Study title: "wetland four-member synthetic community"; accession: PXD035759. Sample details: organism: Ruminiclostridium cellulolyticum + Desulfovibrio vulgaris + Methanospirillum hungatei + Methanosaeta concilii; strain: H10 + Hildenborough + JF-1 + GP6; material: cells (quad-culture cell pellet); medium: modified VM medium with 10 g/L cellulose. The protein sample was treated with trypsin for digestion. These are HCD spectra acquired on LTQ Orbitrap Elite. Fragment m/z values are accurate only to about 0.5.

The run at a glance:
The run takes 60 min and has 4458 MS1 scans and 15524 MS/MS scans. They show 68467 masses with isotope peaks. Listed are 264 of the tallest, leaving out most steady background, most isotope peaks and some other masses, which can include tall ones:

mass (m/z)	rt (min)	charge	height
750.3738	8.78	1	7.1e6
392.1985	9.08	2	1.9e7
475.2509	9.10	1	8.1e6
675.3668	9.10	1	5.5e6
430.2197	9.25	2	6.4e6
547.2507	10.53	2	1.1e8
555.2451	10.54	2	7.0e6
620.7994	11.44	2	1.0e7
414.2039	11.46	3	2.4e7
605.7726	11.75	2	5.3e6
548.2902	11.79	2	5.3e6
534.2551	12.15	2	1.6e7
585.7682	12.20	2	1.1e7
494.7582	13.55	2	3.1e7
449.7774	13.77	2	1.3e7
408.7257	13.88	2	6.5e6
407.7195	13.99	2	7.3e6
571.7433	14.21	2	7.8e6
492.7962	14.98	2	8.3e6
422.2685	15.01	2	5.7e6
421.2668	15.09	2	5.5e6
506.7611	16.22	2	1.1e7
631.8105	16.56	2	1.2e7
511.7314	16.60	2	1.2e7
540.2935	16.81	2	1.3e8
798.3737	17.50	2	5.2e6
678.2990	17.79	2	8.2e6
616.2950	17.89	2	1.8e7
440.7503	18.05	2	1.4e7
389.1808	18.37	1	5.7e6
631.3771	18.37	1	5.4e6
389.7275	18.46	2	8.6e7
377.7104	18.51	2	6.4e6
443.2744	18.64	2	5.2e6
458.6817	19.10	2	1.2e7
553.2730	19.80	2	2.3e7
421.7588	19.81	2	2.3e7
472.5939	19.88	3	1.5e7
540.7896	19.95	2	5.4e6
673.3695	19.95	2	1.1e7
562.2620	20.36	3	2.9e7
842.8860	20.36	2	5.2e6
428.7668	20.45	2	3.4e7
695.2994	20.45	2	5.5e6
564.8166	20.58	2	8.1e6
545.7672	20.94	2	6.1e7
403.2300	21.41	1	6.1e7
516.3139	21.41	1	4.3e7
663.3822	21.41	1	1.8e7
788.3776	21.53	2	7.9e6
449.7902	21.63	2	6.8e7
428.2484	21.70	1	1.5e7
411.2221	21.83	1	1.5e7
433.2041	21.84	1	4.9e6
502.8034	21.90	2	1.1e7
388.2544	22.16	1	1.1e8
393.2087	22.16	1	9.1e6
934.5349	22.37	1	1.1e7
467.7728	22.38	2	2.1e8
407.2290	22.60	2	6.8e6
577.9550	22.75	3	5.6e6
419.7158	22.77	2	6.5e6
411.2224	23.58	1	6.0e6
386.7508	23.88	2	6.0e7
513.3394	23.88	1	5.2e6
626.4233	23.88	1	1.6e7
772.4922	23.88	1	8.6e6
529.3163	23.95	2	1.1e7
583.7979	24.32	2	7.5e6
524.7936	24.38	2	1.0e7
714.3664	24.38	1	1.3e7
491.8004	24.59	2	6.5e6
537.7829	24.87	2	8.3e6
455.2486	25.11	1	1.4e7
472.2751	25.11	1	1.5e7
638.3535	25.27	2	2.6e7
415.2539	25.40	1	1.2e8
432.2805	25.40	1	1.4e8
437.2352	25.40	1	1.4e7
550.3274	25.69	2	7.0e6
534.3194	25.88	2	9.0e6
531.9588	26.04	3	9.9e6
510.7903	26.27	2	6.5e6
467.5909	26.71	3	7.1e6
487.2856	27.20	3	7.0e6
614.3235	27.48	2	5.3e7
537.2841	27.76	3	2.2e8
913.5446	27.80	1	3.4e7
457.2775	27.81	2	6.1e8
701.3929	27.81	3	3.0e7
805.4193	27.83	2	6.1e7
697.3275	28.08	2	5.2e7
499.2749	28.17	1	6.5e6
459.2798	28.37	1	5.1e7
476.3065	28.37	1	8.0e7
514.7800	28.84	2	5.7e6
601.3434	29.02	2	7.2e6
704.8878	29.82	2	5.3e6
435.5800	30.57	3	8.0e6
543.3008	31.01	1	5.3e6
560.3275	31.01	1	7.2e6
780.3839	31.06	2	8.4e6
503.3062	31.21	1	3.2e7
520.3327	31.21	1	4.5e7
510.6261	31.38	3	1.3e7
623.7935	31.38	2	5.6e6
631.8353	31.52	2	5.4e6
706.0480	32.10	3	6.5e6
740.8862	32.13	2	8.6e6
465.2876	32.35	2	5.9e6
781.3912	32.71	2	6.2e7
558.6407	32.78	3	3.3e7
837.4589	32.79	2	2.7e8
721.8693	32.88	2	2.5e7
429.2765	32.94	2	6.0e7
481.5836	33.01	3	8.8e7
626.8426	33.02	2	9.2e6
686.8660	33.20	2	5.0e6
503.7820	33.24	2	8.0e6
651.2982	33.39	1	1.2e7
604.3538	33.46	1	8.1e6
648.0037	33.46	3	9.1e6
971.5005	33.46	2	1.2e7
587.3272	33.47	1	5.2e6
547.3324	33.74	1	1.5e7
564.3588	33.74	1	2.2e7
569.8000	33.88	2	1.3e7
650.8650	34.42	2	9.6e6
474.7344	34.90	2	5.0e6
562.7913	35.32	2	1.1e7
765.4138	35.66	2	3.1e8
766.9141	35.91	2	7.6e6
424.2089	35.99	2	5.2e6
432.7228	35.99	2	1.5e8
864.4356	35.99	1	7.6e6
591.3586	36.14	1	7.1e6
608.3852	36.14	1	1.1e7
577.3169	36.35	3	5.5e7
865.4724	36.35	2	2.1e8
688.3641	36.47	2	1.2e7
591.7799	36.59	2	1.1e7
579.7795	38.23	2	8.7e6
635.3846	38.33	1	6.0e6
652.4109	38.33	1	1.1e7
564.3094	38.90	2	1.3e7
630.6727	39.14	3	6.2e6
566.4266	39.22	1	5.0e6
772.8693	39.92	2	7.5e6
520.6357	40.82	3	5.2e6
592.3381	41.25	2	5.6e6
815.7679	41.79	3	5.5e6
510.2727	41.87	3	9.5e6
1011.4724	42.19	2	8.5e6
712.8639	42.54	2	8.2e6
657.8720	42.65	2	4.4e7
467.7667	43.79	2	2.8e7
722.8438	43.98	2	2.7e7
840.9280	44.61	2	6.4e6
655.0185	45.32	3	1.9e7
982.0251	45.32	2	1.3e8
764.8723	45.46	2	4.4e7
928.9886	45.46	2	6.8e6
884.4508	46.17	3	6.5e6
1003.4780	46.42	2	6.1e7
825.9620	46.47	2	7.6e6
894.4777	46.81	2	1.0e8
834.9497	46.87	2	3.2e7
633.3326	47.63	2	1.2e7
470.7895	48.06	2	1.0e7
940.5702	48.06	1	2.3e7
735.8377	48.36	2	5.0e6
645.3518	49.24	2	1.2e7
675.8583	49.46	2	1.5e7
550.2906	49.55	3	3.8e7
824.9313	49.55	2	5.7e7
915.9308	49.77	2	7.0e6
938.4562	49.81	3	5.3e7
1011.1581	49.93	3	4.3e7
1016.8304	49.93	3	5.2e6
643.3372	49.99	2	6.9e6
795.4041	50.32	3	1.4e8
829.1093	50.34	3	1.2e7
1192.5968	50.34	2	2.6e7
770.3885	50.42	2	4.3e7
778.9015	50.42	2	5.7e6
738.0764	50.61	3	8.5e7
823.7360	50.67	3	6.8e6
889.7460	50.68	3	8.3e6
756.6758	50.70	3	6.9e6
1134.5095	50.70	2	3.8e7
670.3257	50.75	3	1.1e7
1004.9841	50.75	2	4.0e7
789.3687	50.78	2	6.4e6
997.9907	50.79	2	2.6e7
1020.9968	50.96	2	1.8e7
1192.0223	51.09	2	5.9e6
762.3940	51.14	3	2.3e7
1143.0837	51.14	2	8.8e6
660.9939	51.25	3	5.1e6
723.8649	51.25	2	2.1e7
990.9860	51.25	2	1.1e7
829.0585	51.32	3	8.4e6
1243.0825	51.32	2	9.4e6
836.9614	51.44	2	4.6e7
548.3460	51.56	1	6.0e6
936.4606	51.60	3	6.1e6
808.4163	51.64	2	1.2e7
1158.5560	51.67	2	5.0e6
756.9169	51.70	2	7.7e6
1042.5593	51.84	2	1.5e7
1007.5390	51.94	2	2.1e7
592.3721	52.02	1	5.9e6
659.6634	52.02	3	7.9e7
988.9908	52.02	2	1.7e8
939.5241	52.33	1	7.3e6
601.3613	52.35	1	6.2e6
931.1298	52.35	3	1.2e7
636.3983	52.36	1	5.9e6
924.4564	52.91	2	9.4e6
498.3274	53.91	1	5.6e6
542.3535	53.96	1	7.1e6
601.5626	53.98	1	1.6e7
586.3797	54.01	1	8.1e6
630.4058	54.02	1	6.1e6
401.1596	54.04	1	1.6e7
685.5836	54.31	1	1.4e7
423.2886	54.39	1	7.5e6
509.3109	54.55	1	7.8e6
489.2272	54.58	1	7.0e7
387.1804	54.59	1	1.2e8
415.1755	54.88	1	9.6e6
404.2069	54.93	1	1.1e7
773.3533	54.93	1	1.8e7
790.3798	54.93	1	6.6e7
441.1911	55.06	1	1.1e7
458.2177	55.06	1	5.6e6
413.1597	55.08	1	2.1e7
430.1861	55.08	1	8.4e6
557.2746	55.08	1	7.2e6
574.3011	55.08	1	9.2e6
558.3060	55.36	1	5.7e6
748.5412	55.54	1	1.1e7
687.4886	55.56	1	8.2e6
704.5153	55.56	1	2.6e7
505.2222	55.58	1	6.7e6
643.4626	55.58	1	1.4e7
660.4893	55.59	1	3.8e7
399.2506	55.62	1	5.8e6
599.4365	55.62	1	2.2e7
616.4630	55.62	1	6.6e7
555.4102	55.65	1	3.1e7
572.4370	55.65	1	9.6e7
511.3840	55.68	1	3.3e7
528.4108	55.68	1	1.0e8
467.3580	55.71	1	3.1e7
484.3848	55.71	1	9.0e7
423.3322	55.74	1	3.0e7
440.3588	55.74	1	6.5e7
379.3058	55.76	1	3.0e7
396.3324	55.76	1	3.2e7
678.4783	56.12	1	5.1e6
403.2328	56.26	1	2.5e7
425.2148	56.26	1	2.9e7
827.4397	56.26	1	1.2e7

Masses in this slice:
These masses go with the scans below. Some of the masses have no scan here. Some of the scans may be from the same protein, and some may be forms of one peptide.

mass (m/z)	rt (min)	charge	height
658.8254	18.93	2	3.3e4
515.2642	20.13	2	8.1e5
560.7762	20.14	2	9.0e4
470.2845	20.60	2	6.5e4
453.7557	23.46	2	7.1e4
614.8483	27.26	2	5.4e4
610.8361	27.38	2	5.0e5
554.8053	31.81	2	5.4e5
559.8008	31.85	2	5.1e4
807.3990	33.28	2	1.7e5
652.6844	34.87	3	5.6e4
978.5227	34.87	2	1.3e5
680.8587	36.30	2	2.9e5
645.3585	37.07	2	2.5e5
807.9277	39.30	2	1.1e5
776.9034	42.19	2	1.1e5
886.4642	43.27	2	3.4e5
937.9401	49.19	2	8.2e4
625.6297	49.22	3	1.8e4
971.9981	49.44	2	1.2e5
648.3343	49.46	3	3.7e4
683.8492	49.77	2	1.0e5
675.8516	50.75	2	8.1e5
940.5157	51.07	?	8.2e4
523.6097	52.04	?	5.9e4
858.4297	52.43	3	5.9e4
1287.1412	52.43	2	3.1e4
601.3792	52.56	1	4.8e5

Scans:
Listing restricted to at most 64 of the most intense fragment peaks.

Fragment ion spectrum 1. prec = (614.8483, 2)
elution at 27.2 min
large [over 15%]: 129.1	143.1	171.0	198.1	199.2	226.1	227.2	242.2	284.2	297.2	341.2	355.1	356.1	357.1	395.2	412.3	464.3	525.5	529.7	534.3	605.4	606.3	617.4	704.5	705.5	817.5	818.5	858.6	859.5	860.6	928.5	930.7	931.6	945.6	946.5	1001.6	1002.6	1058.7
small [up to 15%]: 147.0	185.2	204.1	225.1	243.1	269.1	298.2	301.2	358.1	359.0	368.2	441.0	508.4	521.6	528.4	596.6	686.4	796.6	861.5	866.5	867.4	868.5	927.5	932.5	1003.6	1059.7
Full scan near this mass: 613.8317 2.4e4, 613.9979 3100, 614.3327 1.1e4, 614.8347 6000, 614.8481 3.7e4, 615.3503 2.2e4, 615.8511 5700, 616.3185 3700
Fragment matches:
mz,ion
204.1,y2 +GK
534.3,y5 +SNE
605.4,y6 +A
704.5,y7 +V
817.5,y8 +L
945.6,y9 +Q
1058.7,y10 +L
284.2,b3 +AVL
412.3,b4 +Q
525.5,b5 +L
129.1,y1-H2O
686.4,y7-H2O
928.5,y9-NH3
395.2,b4-NH3
508.4,b5-NH3
143.1,a2
606.3,y6 isotope
705.5,y7 isotope
818.5,y8 isotope
946.5,y9 isotope
1059.7,y10 isotope
Best match: AVLQLVASNEGK (very high, 99%)

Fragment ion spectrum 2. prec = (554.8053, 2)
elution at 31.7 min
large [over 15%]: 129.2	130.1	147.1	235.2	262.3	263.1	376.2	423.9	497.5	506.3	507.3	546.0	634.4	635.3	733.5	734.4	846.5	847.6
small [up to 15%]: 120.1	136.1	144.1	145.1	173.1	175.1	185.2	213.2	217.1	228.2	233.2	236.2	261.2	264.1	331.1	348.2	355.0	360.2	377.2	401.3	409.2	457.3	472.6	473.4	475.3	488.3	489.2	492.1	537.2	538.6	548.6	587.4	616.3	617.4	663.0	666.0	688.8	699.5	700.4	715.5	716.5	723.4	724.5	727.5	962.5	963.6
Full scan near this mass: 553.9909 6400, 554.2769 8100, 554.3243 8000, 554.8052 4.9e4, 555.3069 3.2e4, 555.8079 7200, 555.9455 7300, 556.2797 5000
Fragment matches:
mz,ion
147.1,y1 +K
262.3,y2 +D
409.2,y3 +F
506.3,y4 +P
634.4,y5 +K
733.5,y6 +V
846.5,y7 +I
423.9,y7 2+
497.5,y8 2+ +F
263.1,b2 +DF
376.2,b3 +I
475.3,b4 +V
700.4,b6 +KP
962.5,b8 +FD
129.2,y1-H2O
488.3,y4-H2O
616.3,y5-H2O
715.5,y6-H2O
457.3,b4-H2O
235.2,a2
348.2,a3
546.0,p-H2O 2+
120.1,imm(F)
377.2,b3 isotope
507.3,y4 isotope
635.3,y5 isotope
734.4,y6 isotope
963.6,b8 isotope
Best match: DFIVKPFDK (very high, 99%)

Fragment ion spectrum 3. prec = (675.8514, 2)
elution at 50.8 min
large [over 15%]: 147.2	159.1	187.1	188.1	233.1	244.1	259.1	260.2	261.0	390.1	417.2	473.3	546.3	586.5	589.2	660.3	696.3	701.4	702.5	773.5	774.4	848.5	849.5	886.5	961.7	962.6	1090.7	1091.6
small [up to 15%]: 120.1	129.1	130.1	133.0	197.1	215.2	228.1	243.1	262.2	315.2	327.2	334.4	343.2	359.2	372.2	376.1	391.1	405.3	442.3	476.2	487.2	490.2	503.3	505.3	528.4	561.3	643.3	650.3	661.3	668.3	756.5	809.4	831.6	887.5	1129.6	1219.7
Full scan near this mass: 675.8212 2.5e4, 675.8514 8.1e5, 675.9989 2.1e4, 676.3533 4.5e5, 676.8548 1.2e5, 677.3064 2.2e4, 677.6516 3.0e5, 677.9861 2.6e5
Fragment matches:
mz,ion
147.2,y1 +K
260.2,y2 +L
359.2,y3 +V
473.3,y4 +N
586.5,y5 +I
701.4,y6 +D
848.5,y7 +F
961.7,y8 +L
1090.7,y9 +E
1219.7,y10 +E
261.0,b2 +ME
390.1,b3 +E
503.3,b4 +L
650.3,b5 +F
129.1,y1-H2O
130.1,y1-NH3
243.1,b2-H2O
372.2,b3-H2O
233.1,a2
120.1,imm(F)
391.1,b3 isotope
702.5,y6 isotope
849.5,y7 isotope
962.6,y8 isotope
Best match: MEELFDINVLK (very high, 99%)

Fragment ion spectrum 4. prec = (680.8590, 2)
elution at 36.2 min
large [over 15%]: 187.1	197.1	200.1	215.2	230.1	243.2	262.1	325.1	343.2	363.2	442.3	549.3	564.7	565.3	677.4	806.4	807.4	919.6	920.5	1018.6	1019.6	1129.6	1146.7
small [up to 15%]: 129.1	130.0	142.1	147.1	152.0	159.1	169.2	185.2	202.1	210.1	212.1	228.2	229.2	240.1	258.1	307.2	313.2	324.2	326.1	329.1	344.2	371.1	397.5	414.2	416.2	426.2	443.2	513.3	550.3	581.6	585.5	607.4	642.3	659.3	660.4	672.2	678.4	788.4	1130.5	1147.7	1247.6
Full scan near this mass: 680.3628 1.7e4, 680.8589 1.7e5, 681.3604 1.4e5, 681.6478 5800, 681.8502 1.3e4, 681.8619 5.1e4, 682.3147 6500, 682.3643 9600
Fragment matches:
mz,ion
147.1,y1 +K
262.1,y2 +D
363.2,y3 +T
549.3,y4 +W
677.4,y5 +Q
806.4,y6 +E
919.6,y7 +L
1018.6,y8 +V
1146.7,y9 +Q
1247.6,y10 +T
215.2,b2 +LT
343.2,b3 +Q
442.3,b4 +V
129.1,y1-H2O
659.3,y5-H2O
660.4,y5-NH3
788.4,y6-H2O
1129.6,y9-NH3
197.1,b2-H2O
325.1,b3-H2O
187.1,a2
414.2,a4
159.1,imm(W)
443.2,b4 isotope
550.3,y4 isotope
678.4,y5 isotope
807.4,y6 isotope
920.5,y7 isotope
1019.6,y8 isotope
1130.5,y9-NH3 isotope
1147.7,y9 isotope
Best match: LTQVLEQWTDK (very high, 99%)

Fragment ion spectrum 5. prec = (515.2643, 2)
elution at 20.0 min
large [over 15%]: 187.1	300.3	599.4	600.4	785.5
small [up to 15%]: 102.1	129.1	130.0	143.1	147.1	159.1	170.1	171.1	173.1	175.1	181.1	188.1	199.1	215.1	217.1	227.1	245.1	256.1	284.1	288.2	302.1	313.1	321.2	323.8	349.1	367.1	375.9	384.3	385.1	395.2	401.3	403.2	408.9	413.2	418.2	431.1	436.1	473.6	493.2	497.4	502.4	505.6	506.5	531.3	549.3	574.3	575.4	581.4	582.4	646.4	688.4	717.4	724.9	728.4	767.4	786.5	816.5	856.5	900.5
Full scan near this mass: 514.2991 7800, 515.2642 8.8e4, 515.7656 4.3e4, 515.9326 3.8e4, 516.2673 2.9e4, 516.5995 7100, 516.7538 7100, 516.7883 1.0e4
Fragment matches:
mz,ion
175.1,y1 +R
288.2,y2 +I
401.3,y3 +L
502.4,y4 +T
599.4,y5 +P
300.3,y5 2+
728.4,y6 +E
785.5,y7 +G
900.5,y8 +D
245.1,b2 +ED
302.1,b3 +G
431.1,b4 +E
581.4,y5-H2O
582.4,y5-NH3
767.4,y7-H2O
227.1,b2-H2O
284.1,b3-H2O
413.2,b4-H2O
102.1,a1
217.1,a2
403.2,a4
600.4,y5 isotope
786.5,y7 isotope
Best match: EDGEPTLIR (very high, 99%)

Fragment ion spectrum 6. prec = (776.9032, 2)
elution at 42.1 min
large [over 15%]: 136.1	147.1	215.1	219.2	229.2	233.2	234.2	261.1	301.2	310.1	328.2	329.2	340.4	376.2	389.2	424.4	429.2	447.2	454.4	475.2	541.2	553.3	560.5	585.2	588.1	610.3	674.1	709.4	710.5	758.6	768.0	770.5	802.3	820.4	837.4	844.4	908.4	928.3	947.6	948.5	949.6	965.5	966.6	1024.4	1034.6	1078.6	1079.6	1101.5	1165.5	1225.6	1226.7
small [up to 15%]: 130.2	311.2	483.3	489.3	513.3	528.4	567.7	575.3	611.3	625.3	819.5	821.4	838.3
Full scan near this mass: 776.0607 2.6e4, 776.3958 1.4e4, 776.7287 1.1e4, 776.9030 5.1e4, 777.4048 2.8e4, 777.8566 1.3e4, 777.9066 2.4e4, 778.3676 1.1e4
Fragment matches:
mz,ion
147.1,y1 +K
424.4,y3 +NY
553.3,y4 +E
610.3,y5 +G
709.4,y6 +V
837.4,y7 +Q
965.5,y8 +Q
483.3,y8 2+
1078.6,y9 +I
1225.6,y10 +F
215.1,b2 +VD
328.2,b3 +L
475.2,b4 +F
844.4,b7 +IQQ
130.2,y1-NH3
560.5,a5
310.1,y2 or b3-H2O
768.0,p-H2O 2+
136.1,imm(Y)
611.3,y5 isotope
710.5,y6 isotope
838.3,y7 isotope
966.6,y8 isotope
1079.6,y9 isotope
1226.7,y10 isotope
Best match: VDLFIQQVGENYK (very high, 99%)

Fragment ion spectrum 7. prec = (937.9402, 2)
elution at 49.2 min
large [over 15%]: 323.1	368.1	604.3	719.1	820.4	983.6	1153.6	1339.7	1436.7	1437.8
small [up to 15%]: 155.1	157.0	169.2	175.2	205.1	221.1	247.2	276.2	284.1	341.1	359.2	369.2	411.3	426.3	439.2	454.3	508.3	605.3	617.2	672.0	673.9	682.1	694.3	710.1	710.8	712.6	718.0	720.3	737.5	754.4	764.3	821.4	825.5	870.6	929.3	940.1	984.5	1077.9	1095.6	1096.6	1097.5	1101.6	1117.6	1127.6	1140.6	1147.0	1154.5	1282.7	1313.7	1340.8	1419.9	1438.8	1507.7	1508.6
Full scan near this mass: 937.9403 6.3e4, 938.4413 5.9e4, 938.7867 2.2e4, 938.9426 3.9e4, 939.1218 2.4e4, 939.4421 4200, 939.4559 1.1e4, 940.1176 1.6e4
Fragment matches:
mz,ion
175.2,y1 +R
359.2,y3 +AI
604.3,y5 +MN
820.4,y7 +TD
983.6,y8 +Y
1096.6,y9 +L
1153.6,y10 +G
1282.7,y11 +E
1339.7,y12 +G
1436.7,y13 +P
719.1,y13 2+
1507.7,y14 +A
754.4,y14 2+
221.1,b2 +YG
368.1,b3 +F
439.2,b4 +A
710.1,y13-H2O 2+
411.3,a4
508.3,a5
694.3,a7
929.3,p-H2O 2+
369.2,b3 isotope
605.3,y5 isotope
821.4,y7 isotope
984.5,y8 isotope
1097.5,y9 isotope
1154.5,y10 isotope
1340.8,y12 isotope
1437.8,y13 isotope
1508.6,y14 isotope
Best match: YGFAPGEGLYTDMNAIR (very high, 99%)

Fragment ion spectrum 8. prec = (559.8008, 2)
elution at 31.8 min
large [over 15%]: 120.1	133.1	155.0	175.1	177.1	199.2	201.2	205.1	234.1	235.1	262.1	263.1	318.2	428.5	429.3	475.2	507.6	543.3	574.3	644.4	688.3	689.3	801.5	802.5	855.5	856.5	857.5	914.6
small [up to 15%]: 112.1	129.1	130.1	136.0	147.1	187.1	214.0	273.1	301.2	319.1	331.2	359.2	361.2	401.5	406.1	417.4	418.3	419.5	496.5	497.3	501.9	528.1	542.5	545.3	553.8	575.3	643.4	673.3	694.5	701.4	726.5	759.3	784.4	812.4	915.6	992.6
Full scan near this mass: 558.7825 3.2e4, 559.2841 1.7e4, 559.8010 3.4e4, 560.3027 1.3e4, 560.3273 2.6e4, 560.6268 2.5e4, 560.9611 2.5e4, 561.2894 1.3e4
Fragment matches:
mz,ion
175.1,y1 +R
361.2,y3 +GE
475.2,y4 +N
574.3,y5 +V
688.3,y6 +N
801.5,y7 +I
401.5,y7 2+
914.6,y8 +I
205.1,b2 +GF
318.2,b3 +I
545.3,b5 +IN
644.4,b6 +V
784.4,y7-NH3
187.1,b2-H2O
301.2,b3-NH3
177.1,a2
120.1,imm(F)
575.3,y5 isotope
689.3,y6 isotope
802.5,y7 isotope
915.6,y8 isotope
Best match: GFIINVNGER (very high, 99%)

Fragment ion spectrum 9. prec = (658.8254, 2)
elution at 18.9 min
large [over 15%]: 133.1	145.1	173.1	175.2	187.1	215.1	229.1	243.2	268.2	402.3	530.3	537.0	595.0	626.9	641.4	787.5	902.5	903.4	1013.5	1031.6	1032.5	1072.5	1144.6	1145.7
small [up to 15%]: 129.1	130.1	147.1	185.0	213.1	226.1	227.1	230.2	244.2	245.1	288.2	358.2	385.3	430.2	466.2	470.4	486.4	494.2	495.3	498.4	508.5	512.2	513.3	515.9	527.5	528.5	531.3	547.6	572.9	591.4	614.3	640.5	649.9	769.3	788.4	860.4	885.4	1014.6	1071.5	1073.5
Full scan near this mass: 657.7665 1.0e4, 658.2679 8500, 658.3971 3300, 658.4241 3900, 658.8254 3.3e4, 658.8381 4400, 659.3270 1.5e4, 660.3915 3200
Fragment matches:
mz,ion
175.2,y1 +R
288.2,y2 +L
402.3,y3 +N
787.5,y6 +EQQ
902.5,y7 +D
1031.6,y8 +E
1144.6,y9 +L
572.9,y9 2+
173.1,b2 +AT
885.4,y7-NH3
1013.5,y8-H2O
268.2,b3-H2O
769.3,b7-H2O
145.1,a2
385.3,y3-NH3 or y6-H2O 2+
530.3,b5 or y4
641.4,b6-H2O or y5-NH3
649.9,p-H2O 2+
788.4,y6 isotope
903.4,y7 isotope
1014.6,y8-H2O isotope
1032.5,y8 isotope
1145.7,y9 isotope
Best match: ATLEDEQQNLR (very high, 99%)

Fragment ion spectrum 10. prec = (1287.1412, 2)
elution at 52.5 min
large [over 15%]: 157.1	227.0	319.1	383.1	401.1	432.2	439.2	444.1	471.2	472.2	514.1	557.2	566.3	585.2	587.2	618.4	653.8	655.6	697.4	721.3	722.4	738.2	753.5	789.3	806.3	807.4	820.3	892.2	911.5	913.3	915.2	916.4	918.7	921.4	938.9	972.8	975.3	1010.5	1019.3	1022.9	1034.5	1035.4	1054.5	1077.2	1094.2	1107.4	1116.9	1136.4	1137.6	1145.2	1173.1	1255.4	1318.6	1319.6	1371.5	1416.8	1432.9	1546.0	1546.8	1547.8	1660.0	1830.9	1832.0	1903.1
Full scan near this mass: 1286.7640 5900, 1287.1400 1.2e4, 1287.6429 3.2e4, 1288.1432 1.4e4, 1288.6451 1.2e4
Fragment matches:
mz,ion
319.1,y3 +GDK
432.2,y4 +I
618.4,y6 +SV
806.3,y8 +GM
921.4,y9 +D
1034.5,y10 +L
1318.6,y13 +NGL
1432.9,y14 +N
1830.9,y18
1137.6,y23 2+
472.2,b5
585.2,b6 +I
915.2,b10
789.3,y8-NH3
1010.5,b11-H2O
157.1,a2
444.1,a5
557.2,a6
807.4,y8 isotope
1035.4,y10 isotope
1319.6,y13 isotope
1832.0,y18 isotope
Best match: AIDDGISAGDILNNGLLDGMSVIGDK (very high, 99%)

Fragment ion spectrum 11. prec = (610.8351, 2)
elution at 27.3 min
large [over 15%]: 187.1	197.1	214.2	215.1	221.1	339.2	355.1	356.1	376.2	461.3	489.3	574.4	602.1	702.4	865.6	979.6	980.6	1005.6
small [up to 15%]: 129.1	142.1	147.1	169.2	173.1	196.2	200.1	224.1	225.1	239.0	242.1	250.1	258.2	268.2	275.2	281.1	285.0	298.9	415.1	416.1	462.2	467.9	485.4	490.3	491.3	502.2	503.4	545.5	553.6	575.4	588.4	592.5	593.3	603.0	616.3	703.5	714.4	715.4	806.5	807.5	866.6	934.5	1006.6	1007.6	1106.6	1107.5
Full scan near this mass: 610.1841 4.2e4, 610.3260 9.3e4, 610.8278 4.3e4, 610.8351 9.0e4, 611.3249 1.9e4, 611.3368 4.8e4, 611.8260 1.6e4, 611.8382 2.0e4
Fragment matches:
mz,ion
147.1,y1 +K
275.2,y2 +Q
376.2,y3 +T
489.3,y4 +L
588.4,y5 +V
702.4,y6 +N
865.6,y7 +Y
979.6,y8 +N
242.1,b2 +QI
129.1,y1-H2O
258.2,y2-NH3
224.1,b2-H2O
339.2,b3-NH3
502.2,b4-NH3
616.3,b5-NH3
714.4,b6-H2O
715.4,b6-NH3
214.2,a2
602.1,p-H2O 2+
703.5,y6 isotope
866.6,y7 isotope
980.6,y8 isotope
Best match: QINYNVLTQK (very high, 99%)

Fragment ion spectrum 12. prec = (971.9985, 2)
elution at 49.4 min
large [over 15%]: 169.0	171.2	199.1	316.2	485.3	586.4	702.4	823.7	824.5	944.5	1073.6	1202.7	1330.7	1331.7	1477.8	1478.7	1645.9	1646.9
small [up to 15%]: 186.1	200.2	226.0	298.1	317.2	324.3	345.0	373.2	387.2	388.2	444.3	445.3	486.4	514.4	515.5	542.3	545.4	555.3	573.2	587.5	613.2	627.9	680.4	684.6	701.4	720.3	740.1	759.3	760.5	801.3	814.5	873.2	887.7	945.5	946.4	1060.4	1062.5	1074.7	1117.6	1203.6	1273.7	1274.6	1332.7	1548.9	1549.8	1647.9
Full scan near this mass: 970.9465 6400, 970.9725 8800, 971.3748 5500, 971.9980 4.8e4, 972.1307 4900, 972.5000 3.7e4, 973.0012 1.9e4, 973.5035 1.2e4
Fragment matches:
mz,ion
485.3,y5
586.4,y6 +T
701.4,y7 +D
887.7,y8 +W
944.5,y9 +G
1073.6,y10 +E
1202.7,y11 +E
1273.7,y12 +A
1330.7,y13 +G
1477.8,y14 +F
1548.9,y15 +A
1645.9,y16 +P
823.7,y16 2+
873.2,y17 2+ +V
199.1,b2 +VV
298.1,b3 +V
814.5,y16-H2O 2+
171.2,a2
486.4,y5 isotope
587.5,y6 isotope
945.5,y9 isotope
1074.7,y10 isotope
1203.6,y11 isotope
1274.6,y12 isotope
1331.7,y13 isotope
1478.7,y14 isotope
1549.8,y15 isotope
1646.9,y16 isotope
Best match: VVVPAFGAEEGWDTPAGLK (very high, 99%)

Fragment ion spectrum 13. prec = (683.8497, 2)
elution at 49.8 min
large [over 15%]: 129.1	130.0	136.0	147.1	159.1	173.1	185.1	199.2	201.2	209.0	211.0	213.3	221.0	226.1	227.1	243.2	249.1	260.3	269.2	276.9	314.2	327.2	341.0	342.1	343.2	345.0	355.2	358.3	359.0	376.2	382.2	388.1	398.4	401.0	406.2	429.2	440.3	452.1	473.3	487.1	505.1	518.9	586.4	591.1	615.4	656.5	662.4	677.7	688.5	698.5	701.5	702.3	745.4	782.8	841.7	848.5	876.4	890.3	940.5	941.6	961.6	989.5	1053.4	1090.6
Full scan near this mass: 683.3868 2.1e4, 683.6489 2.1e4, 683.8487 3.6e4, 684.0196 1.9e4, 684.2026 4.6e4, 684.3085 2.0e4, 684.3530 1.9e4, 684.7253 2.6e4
Compared with scan 3, this peptide measures about 16.00 Da heavier. Recurring here: scan 3's y1, y2, y4, y5, y6, y7, y8 and y9. Moved by the same mass: that scan's b3 to 406.2.
Fragment matches:
mz,ion
147.1,y1 +K
260.3,y2 +L
473.3,y4 +NV
586.4,y5 +I
701.5,y6 +D
848.5,y7 +F
961.6,y8 +L
1090.6,y9 +E
406.2,b3 +M[+15.9949]EE
129.1,y1-H2O
388.1,b3-H2O
876.4,b7-H2O
249.1,a2
Best match: M[+15.9949]EELFDINVLK (very high, 99%)

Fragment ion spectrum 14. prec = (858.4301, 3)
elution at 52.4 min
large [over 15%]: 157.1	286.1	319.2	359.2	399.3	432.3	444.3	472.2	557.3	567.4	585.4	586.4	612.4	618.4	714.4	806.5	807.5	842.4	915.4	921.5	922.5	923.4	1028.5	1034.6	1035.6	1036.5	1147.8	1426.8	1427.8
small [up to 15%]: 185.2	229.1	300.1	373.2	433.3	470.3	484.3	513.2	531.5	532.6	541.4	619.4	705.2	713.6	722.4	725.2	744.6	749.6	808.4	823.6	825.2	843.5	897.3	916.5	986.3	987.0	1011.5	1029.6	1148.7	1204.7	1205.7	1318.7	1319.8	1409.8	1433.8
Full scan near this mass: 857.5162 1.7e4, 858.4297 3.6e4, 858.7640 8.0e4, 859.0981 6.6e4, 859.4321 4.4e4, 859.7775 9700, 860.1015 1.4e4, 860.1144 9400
The same neutral mass as scan 10, in a different charge state and at about the same time. Recurring here: scan 10's b10, y3, y4, y6, y8, y9, y10 and y13.
Fragment matches:
mz,ion
319.2,y3 +GDK
432.3,y4 +I
531.5,y5 +V
618.4,y6 +S
749.6,y7 +M
806.5,y8 +G
921.5,y9 +D
1034.6,y10 +L
1204.7,y12 +GL
1318.7,y13 +N
185.2,b2 +AI
300.1,b3 +D
472.2,b5 +DG
585.4,b6 +I
915.4,b10
1028.5,b11 +I
1426.8,b15
567.4,b6-H2O
157.1,a2
557.3,a6
1147.8,b24-H2O 2+ or y11
433.3,y4 isotope
586.4,b6 isotope
619.4,y6 isotope
807.5,y8 isotope
916.5,b10 isotope
922.5,y9 isotope
1029.6,b11 isotope
1035.6,y10 isotope
1205.7,y12 isotope
1319.8,y13 isotope
1427.8,b15 isotope
Best match: AIDDGISAGDILNNGLLDGMSVIGDK (very high, 99%)

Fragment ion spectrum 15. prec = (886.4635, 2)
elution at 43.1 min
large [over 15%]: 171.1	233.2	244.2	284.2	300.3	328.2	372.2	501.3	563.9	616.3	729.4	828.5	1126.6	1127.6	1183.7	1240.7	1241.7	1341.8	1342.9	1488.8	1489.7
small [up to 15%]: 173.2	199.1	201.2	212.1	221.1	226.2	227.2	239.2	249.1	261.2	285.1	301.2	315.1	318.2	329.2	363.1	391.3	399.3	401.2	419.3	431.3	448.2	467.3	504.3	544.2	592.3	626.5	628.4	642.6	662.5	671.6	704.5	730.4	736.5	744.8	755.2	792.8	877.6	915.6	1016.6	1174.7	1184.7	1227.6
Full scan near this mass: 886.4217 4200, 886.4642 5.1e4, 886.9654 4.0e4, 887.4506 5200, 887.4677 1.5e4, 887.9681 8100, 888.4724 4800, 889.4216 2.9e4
Fragment matches:
mz,ion
244.2,y2 +PK
315.1,y3 +A
372.2,y4 +G
501.3,y5 +E
616.3,y6 +D
729.4,y7 +L
828.5,y8 +V
915.6,y9 +S
1126.6,y11 +PN
563.9,y11 2+
1183.7,y12 +G
592.3,y12 2+
1240.7,y13 +G
1341.8,y14 +T
671.6,y14 2+
1488.8,y15 +F
171.1,b2 +GI
284.2,b3 +I
431.3,b4 +F
226.2,y2-H2O
662.5,y14-H2O 2+
628.4,b7-H2O
504.3,a5
877.6,p-H2O 2+
730.4,y7 isotope
1127.6,y11 isotope
1184.7,y12 isotope
1241.7,y13 isotope
1342.9,y14 isotope
1489.7,y15 isotope
Best match: GIIFTGGPNSVLDEGAPK (very high, 99%)

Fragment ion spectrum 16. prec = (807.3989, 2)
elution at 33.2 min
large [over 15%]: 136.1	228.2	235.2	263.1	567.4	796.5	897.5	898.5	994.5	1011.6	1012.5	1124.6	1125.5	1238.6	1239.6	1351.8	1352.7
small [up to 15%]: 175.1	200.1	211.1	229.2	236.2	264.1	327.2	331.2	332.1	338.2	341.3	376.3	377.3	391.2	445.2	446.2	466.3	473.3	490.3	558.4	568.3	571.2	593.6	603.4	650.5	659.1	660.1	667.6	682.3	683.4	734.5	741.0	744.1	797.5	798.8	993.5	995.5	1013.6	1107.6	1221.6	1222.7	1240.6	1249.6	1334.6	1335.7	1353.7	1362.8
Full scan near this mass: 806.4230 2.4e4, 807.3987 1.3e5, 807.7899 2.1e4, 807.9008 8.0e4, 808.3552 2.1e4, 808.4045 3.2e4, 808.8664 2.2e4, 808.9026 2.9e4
Fragment matches:
mz,ion
175.1,y1 +R
338.2,y2 +Y
466.3,y3 +Q
567.4,y4 +T
682.3,y5 +D
796.5,y6 +N
897.5,y7 +T
1011.6,y8 +N
1124.6,y9 +L
1238.6,y10 +N
1351.8,y11 +L
263.1,b2 +YV
376.3,b3 +L
490.3,b4 +N
603.4,b5 +L
993.5,y8-H2O
994.5,y8-NH3
1107.6,y9-NH3
1221.6,y10-NH3
1334.6,y11-NH3
473.3,b4-NH3
235.2,a2
568.3,y4 isotope
797.5,y6 isotope
898.5,y7 isotope
995.5,y8-NH3 isotope
1012.5,y8 isotope
1125.5,y9 isotope
1222.7,y10-NH3 isotope
1239.6,y10 isotope
1352.7,y11 isotope
Best match: YVLNLNTNDTQYR (very high, 99%)

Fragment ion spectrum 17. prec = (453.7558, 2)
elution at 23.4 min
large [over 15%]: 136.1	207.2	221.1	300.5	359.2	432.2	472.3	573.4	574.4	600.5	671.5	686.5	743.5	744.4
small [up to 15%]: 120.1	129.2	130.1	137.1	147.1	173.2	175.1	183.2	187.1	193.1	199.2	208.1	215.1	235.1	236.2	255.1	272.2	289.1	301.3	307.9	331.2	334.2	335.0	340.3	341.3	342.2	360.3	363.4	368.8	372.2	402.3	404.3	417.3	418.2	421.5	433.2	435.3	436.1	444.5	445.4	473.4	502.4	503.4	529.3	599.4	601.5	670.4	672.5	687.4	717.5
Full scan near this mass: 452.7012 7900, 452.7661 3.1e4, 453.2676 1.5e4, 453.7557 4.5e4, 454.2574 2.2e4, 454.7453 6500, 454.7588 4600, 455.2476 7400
Fragment matches:
mz,ion
175.1,y1 +R
272.2,y2 +P
359.2,y3 +S
472.3,y4 +I
573.4,y5 +T
686.5,y6 +I
743.5,y7 +G
221.1,b2 +YG
334.2,b3 +I
435.3,b4 +T
255.1,y2-NH3
342.2,y3-NH3
417.3,b4-H2O
193.1,a2
360.3,y3 isotope
473.4,y4 isotope
574.4,y5 isotope
687.4,y6 isotope
744.4,y7 isotope
Best match: YGITISPR (very high, 99%)

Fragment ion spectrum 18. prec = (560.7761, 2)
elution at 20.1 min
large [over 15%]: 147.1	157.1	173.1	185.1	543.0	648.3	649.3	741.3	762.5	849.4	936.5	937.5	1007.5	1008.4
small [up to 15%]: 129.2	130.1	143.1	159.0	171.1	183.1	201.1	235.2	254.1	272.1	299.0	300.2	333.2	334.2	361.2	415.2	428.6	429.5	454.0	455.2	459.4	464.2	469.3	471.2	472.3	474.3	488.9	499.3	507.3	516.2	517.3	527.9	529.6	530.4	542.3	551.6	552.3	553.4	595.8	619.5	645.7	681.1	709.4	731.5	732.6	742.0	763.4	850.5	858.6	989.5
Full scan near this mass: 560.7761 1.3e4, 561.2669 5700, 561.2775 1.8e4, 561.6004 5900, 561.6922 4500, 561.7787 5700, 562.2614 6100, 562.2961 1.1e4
Fragment matches:
mz,ion
147.1,y1 +K
333.2,y2 +W
464.2,y3 +M
648.3,y5 +PS
849.4,y7 +SN
936.5,y8 +S
1007.5,y9 +A
185.1,b2 +IA
272.1,b3 +S
129.2,y1-H2O
989.5,y9-H2O
254.1,b3-H2O
455.2,b5-H2O
157.1,a2
542.3,a6
159.0,imm(W)
649.3,y5 isotope
850.5,y7 isotope
937.5,y8 isotope
1008.4,y9 isotope
Best match: IASSNPSMWK (very high, 99%)

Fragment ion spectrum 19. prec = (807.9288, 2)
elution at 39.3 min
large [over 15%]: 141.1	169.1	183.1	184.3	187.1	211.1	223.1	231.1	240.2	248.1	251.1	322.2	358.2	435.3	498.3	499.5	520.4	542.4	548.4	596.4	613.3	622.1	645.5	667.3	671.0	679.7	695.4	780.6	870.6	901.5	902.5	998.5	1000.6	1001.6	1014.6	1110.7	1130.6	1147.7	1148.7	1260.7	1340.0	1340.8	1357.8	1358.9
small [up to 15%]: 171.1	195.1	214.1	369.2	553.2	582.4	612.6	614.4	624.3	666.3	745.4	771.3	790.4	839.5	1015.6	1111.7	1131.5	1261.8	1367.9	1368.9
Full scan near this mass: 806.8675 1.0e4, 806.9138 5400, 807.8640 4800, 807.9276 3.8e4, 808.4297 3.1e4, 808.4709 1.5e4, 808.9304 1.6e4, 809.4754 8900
Fragment matches:
mz,ion
248.1,y2 +ND
745.4,y7
901.5,y8 +R
1000.6,y9 +V
1147.7,y10 +F
1260.7,y11 +L
1357.8,y12 +P
679.7,y12 2+
187.1,b2 +VS
870.6,b8
1367.9,b13
231.1,y2-NH3
1130.6,y10-NH3
1340.8,y12-NH3
169.1,b2-H2O
240.2,b3-H2O
902.5,y8 isotope
1001.6,y9 isotope
1131.5,y10-NH3 isotope
1148.7,y10 isotope
1261.8,y11 isotope
1358.9,y12 isotope
Best match: VSAPLFVRPETGLND (very high, 99%)

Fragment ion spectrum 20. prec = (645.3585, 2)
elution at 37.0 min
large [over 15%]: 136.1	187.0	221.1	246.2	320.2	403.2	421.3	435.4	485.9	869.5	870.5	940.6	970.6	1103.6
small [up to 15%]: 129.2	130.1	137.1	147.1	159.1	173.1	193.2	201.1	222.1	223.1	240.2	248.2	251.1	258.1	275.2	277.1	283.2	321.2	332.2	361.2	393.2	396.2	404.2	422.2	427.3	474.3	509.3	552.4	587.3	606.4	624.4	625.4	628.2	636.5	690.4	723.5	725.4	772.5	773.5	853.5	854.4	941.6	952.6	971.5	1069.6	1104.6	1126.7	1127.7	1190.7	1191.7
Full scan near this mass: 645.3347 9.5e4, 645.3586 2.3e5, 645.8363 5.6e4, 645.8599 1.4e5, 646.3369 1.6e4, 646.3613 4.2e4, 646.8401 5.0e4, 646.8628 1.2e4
Fragment matches:
mz,ion
147.1,y1 +K
246.2,y2 +V
361.2,y3 +D
474.3,y4 +I
587.3,y5 +L
772.5,y7 +GQ
869.5,y8 +P
435.4,y8 2+
970.6,y9 +T
485.9,y9 2+
1069.6,y10 +V
1126.7,y11 +G
221.1,b2 +YG
320.2,b3 +V
421.3,b4 +T
129.2,y1-H2O
952.6,y9-H2O
403.2,b4-H2O
193.2,a2
393.2,a4
636.5,p-H2O 2+
422.2,b4 isotope
773.5,y7 isotope
870.5,y8 isotope
971.5,y9 isotope
1127.7,y11 isotope
Best match: YGVTPGQLIDVK (very high, 99%)

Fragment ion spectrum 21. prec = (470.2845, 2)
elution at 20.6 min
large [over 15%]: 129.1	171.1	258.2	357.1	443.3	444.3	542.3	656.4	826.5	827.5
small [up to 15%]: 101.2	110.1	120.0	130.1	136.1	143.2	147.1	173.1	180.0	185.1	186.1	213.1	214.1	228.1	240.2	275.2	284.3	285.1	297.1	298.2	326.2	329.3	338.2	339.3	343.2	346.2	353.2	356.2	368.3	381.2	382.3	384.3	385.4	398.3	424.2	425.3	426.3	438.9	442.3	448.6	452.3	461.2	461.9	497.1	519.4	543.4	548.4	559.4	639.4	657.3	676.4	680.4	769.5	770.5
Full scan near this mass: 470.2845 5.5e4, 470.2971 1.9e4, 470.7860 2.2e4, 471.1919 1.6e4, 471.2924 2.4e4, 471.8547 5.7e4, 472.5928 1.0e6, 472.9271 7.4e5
Fragment matches:
mz,ion
147.1,y1 +K
275.2,y2 +Q
346.2,y3 +A
443.3,y4 +P
542.3,y5 +V
656.4,y6 +N
769.5,y7 +I
385.4,y7 2+
826.5,y8 +G
171.1,b2 +LG
284.3,b3 +I
398.3,b4 +N
129.1,y1-H2O
258.2,y2-NH3
425.3,y4-H2O
639.4,y6-NH3
381.2,b4-NH3
143.2,a2
444.3,y4 isotope
543.4,y5 isotope
657.3,y6 isotope
770.5,y7 isotope
Best match: LGINVPAQK (very high, 99%)

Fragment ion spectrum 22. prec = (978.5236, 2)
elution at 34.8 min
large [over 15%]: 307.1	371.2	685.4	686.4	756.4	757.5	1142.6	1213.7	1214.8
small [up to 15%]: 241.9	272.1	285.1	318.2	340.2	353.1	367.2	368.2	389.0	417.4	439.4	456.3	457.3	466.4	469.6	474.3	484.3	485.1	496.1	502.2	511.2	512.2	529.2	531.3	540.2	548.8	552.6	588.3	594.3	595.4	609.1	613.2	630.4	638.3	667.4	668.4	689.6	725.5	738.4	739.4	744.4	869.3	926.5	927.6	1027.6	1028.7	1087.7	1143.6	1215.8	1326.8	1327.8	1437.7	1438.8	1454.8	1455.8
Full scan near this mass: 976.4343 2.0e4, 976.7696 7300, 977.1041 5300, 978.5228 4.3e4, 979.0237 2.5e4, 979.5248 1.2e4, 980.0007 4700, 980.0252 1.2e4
Fragment matches:
mz,ion
318.2,y3 +GNK
417.4,y4 +V
474.3,y5 +G
531.3,y6 +G
588.3,y7 +G
685.4,y8 +P
756.4,y9 +A
926.5,y11 +GI
1027.6,y12 +T
1142.6,y13 +D
1213.7,y14 +A
1326.8,y15 +I
1454.8,y16 +Q
502.2,b5
630.4,b6 +Q
1087.7,b11
456.3,y5-H2O
667.4,y8-H2O
738.4,y9-H2O
739.4,y9-NH3
1437.7,y16-NH3
371.2,b4-H2O
484.3,b5-H2O
725.5,b7-H2O
686.4,y8 isotope
757.5,y9 isotope
927.6,y11 isotope
1028.7,y12 isotope
1143.6,y13 isotope
1214.8,y14 isotope
1327.8,y15 isotope
1438.8,y16-NH3 isotope
1455.8,y16 isotope
Best match: VSTTIQIADTGIAPGGGVGNK (very high, 99%)

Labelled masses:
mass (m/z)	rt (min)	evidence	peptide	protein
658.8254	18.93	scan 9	ATLEDEQQNLR	Copper amine oxidase domain protein (B8I2S6)
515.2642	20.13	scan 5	EDGEPTLIR	lysA
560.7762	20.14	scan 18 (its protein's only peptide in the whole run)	IASSNPSMWK	Prephenate dehydrogenase (B8I875) (rests on one peptide)
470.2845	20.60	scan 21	LGINVPAQK	Methionine synthase B12-binding module cap domain protein (B8I0G3)
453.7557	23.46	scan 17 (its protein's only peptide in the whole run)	YGITISPR	IstB domain protein ATP-binding protein (B8I3V2) (rests on one peptide)
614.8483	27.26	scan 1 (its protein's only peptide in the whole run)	AVLQLVASNEGK	Peptidyl-prolyl cis-trans isomerase domain protein (Q72AT9) (rests on one peptide)
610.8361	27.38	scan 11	QINYNVLTQK	Uncharacterized protein (B8I793)
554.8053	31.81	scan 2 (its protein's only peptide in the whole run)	DFIVKPFDK	Stage 0 sporulation protein A homolog (B8I301) (rests on one peptide)
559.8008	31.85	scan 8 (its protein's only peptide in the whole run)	GFIINVNGER	Cell division protein FtsA (B8I391) (rests on one peptide)
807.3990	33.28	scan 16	YVLNLNTNDTQYR	Copper amine oxidase domain protein (B8I2S6)
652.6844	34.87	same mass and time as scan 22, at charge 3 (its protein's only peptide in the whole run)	VSTTIQIADTGIAPGGGVGNK	gpr (rests on one peptide)
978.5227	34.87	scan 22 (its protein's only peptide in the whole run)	VSTTIQIADTGIAPGGGVGNK	gpr (rests on one peptide)
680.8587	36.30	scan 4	LTQVLEQWTDK	lysA
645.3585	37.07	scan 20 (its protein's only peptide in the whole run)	YGVTPGQLIDVK	polA (rests on one peptide)
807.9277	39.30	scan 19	VSAPLFVRPETGLND	asnA
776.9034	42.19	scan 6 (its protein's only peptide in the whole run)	VDLFIQQVGENYK	galK (rests on one peptide)
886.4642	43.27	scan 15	GIIFTGGPNSVLDEGAPK	guaA
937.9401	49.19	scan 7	YGFAPGEGLYTDMNAIR	asnA
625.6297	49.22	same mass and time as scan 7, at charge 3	YGFAPGEGLYTDMNAIR	asnA
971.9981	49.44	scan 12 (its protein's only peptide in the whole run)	VVVPAFGAEEGWDTPAGLK	Nickel transport complex, NikM subunit, transmembrane (Q727T5) (rests on one peptide)
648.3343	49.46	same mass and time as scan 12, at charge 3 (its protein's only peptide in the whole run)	VVVPAFGAEEGWDTPAGLK	Nickel transport complex, NikM subunit, transmembrane (Q727T5) (rests on one peptide)
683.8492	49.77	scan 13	M[+15.9949]EELFDINVLK	Uncharacterized protein (B8I793)
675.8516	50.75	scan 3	MEELFDINVLK	Uncharacterized protein (B8I793)
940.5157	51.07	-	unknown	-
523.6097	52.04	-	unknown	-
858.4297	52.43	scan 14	AIDDGISAGDILNNGLLDGMSVIGDK	Methionine synthase B12-binding module cap domain protein (B8I0G3)
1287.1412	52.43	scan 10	AIDDGISAGDILNNGLLDGMSVIGDK	Methionine synthase B12-binding module cap domain protein (B8I0G3)
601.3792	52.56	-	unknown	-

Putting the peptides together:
- Scans 3, 11 and 13: 2 peptides of Uncharacterized protein (Ccel_0636, B8I793). These scans cover residues 1-11 and 41-50 of its 109 residues.
- Scans 4 and 5: 2 peptides of Diaminopimelate decarboxylase (lysA, B8I697). These scans cover residues 251-261 and 394-402 of its 416 residues.
- Scans 7 and 19: 2 peptides of Aspartate--ammonia ligase (asnA, B8I6R1). These scans cover residues 43-57 and 95-111 of its 336 residues.
- Scans 9 and 16: 2 peptides of Copper amine oxidase domain protein (Ccel_1718, B8I2S6). These scans cover residues 226-236 and 580-592 of its 634 residues.
- Scans 10, 14 and 21: 2 peptides of Methionine synthase B12-binding module cap domain protein (Ccel_3199, B8I0G3). These scans cover residues 26-51 and 122-130 of its 212 residues.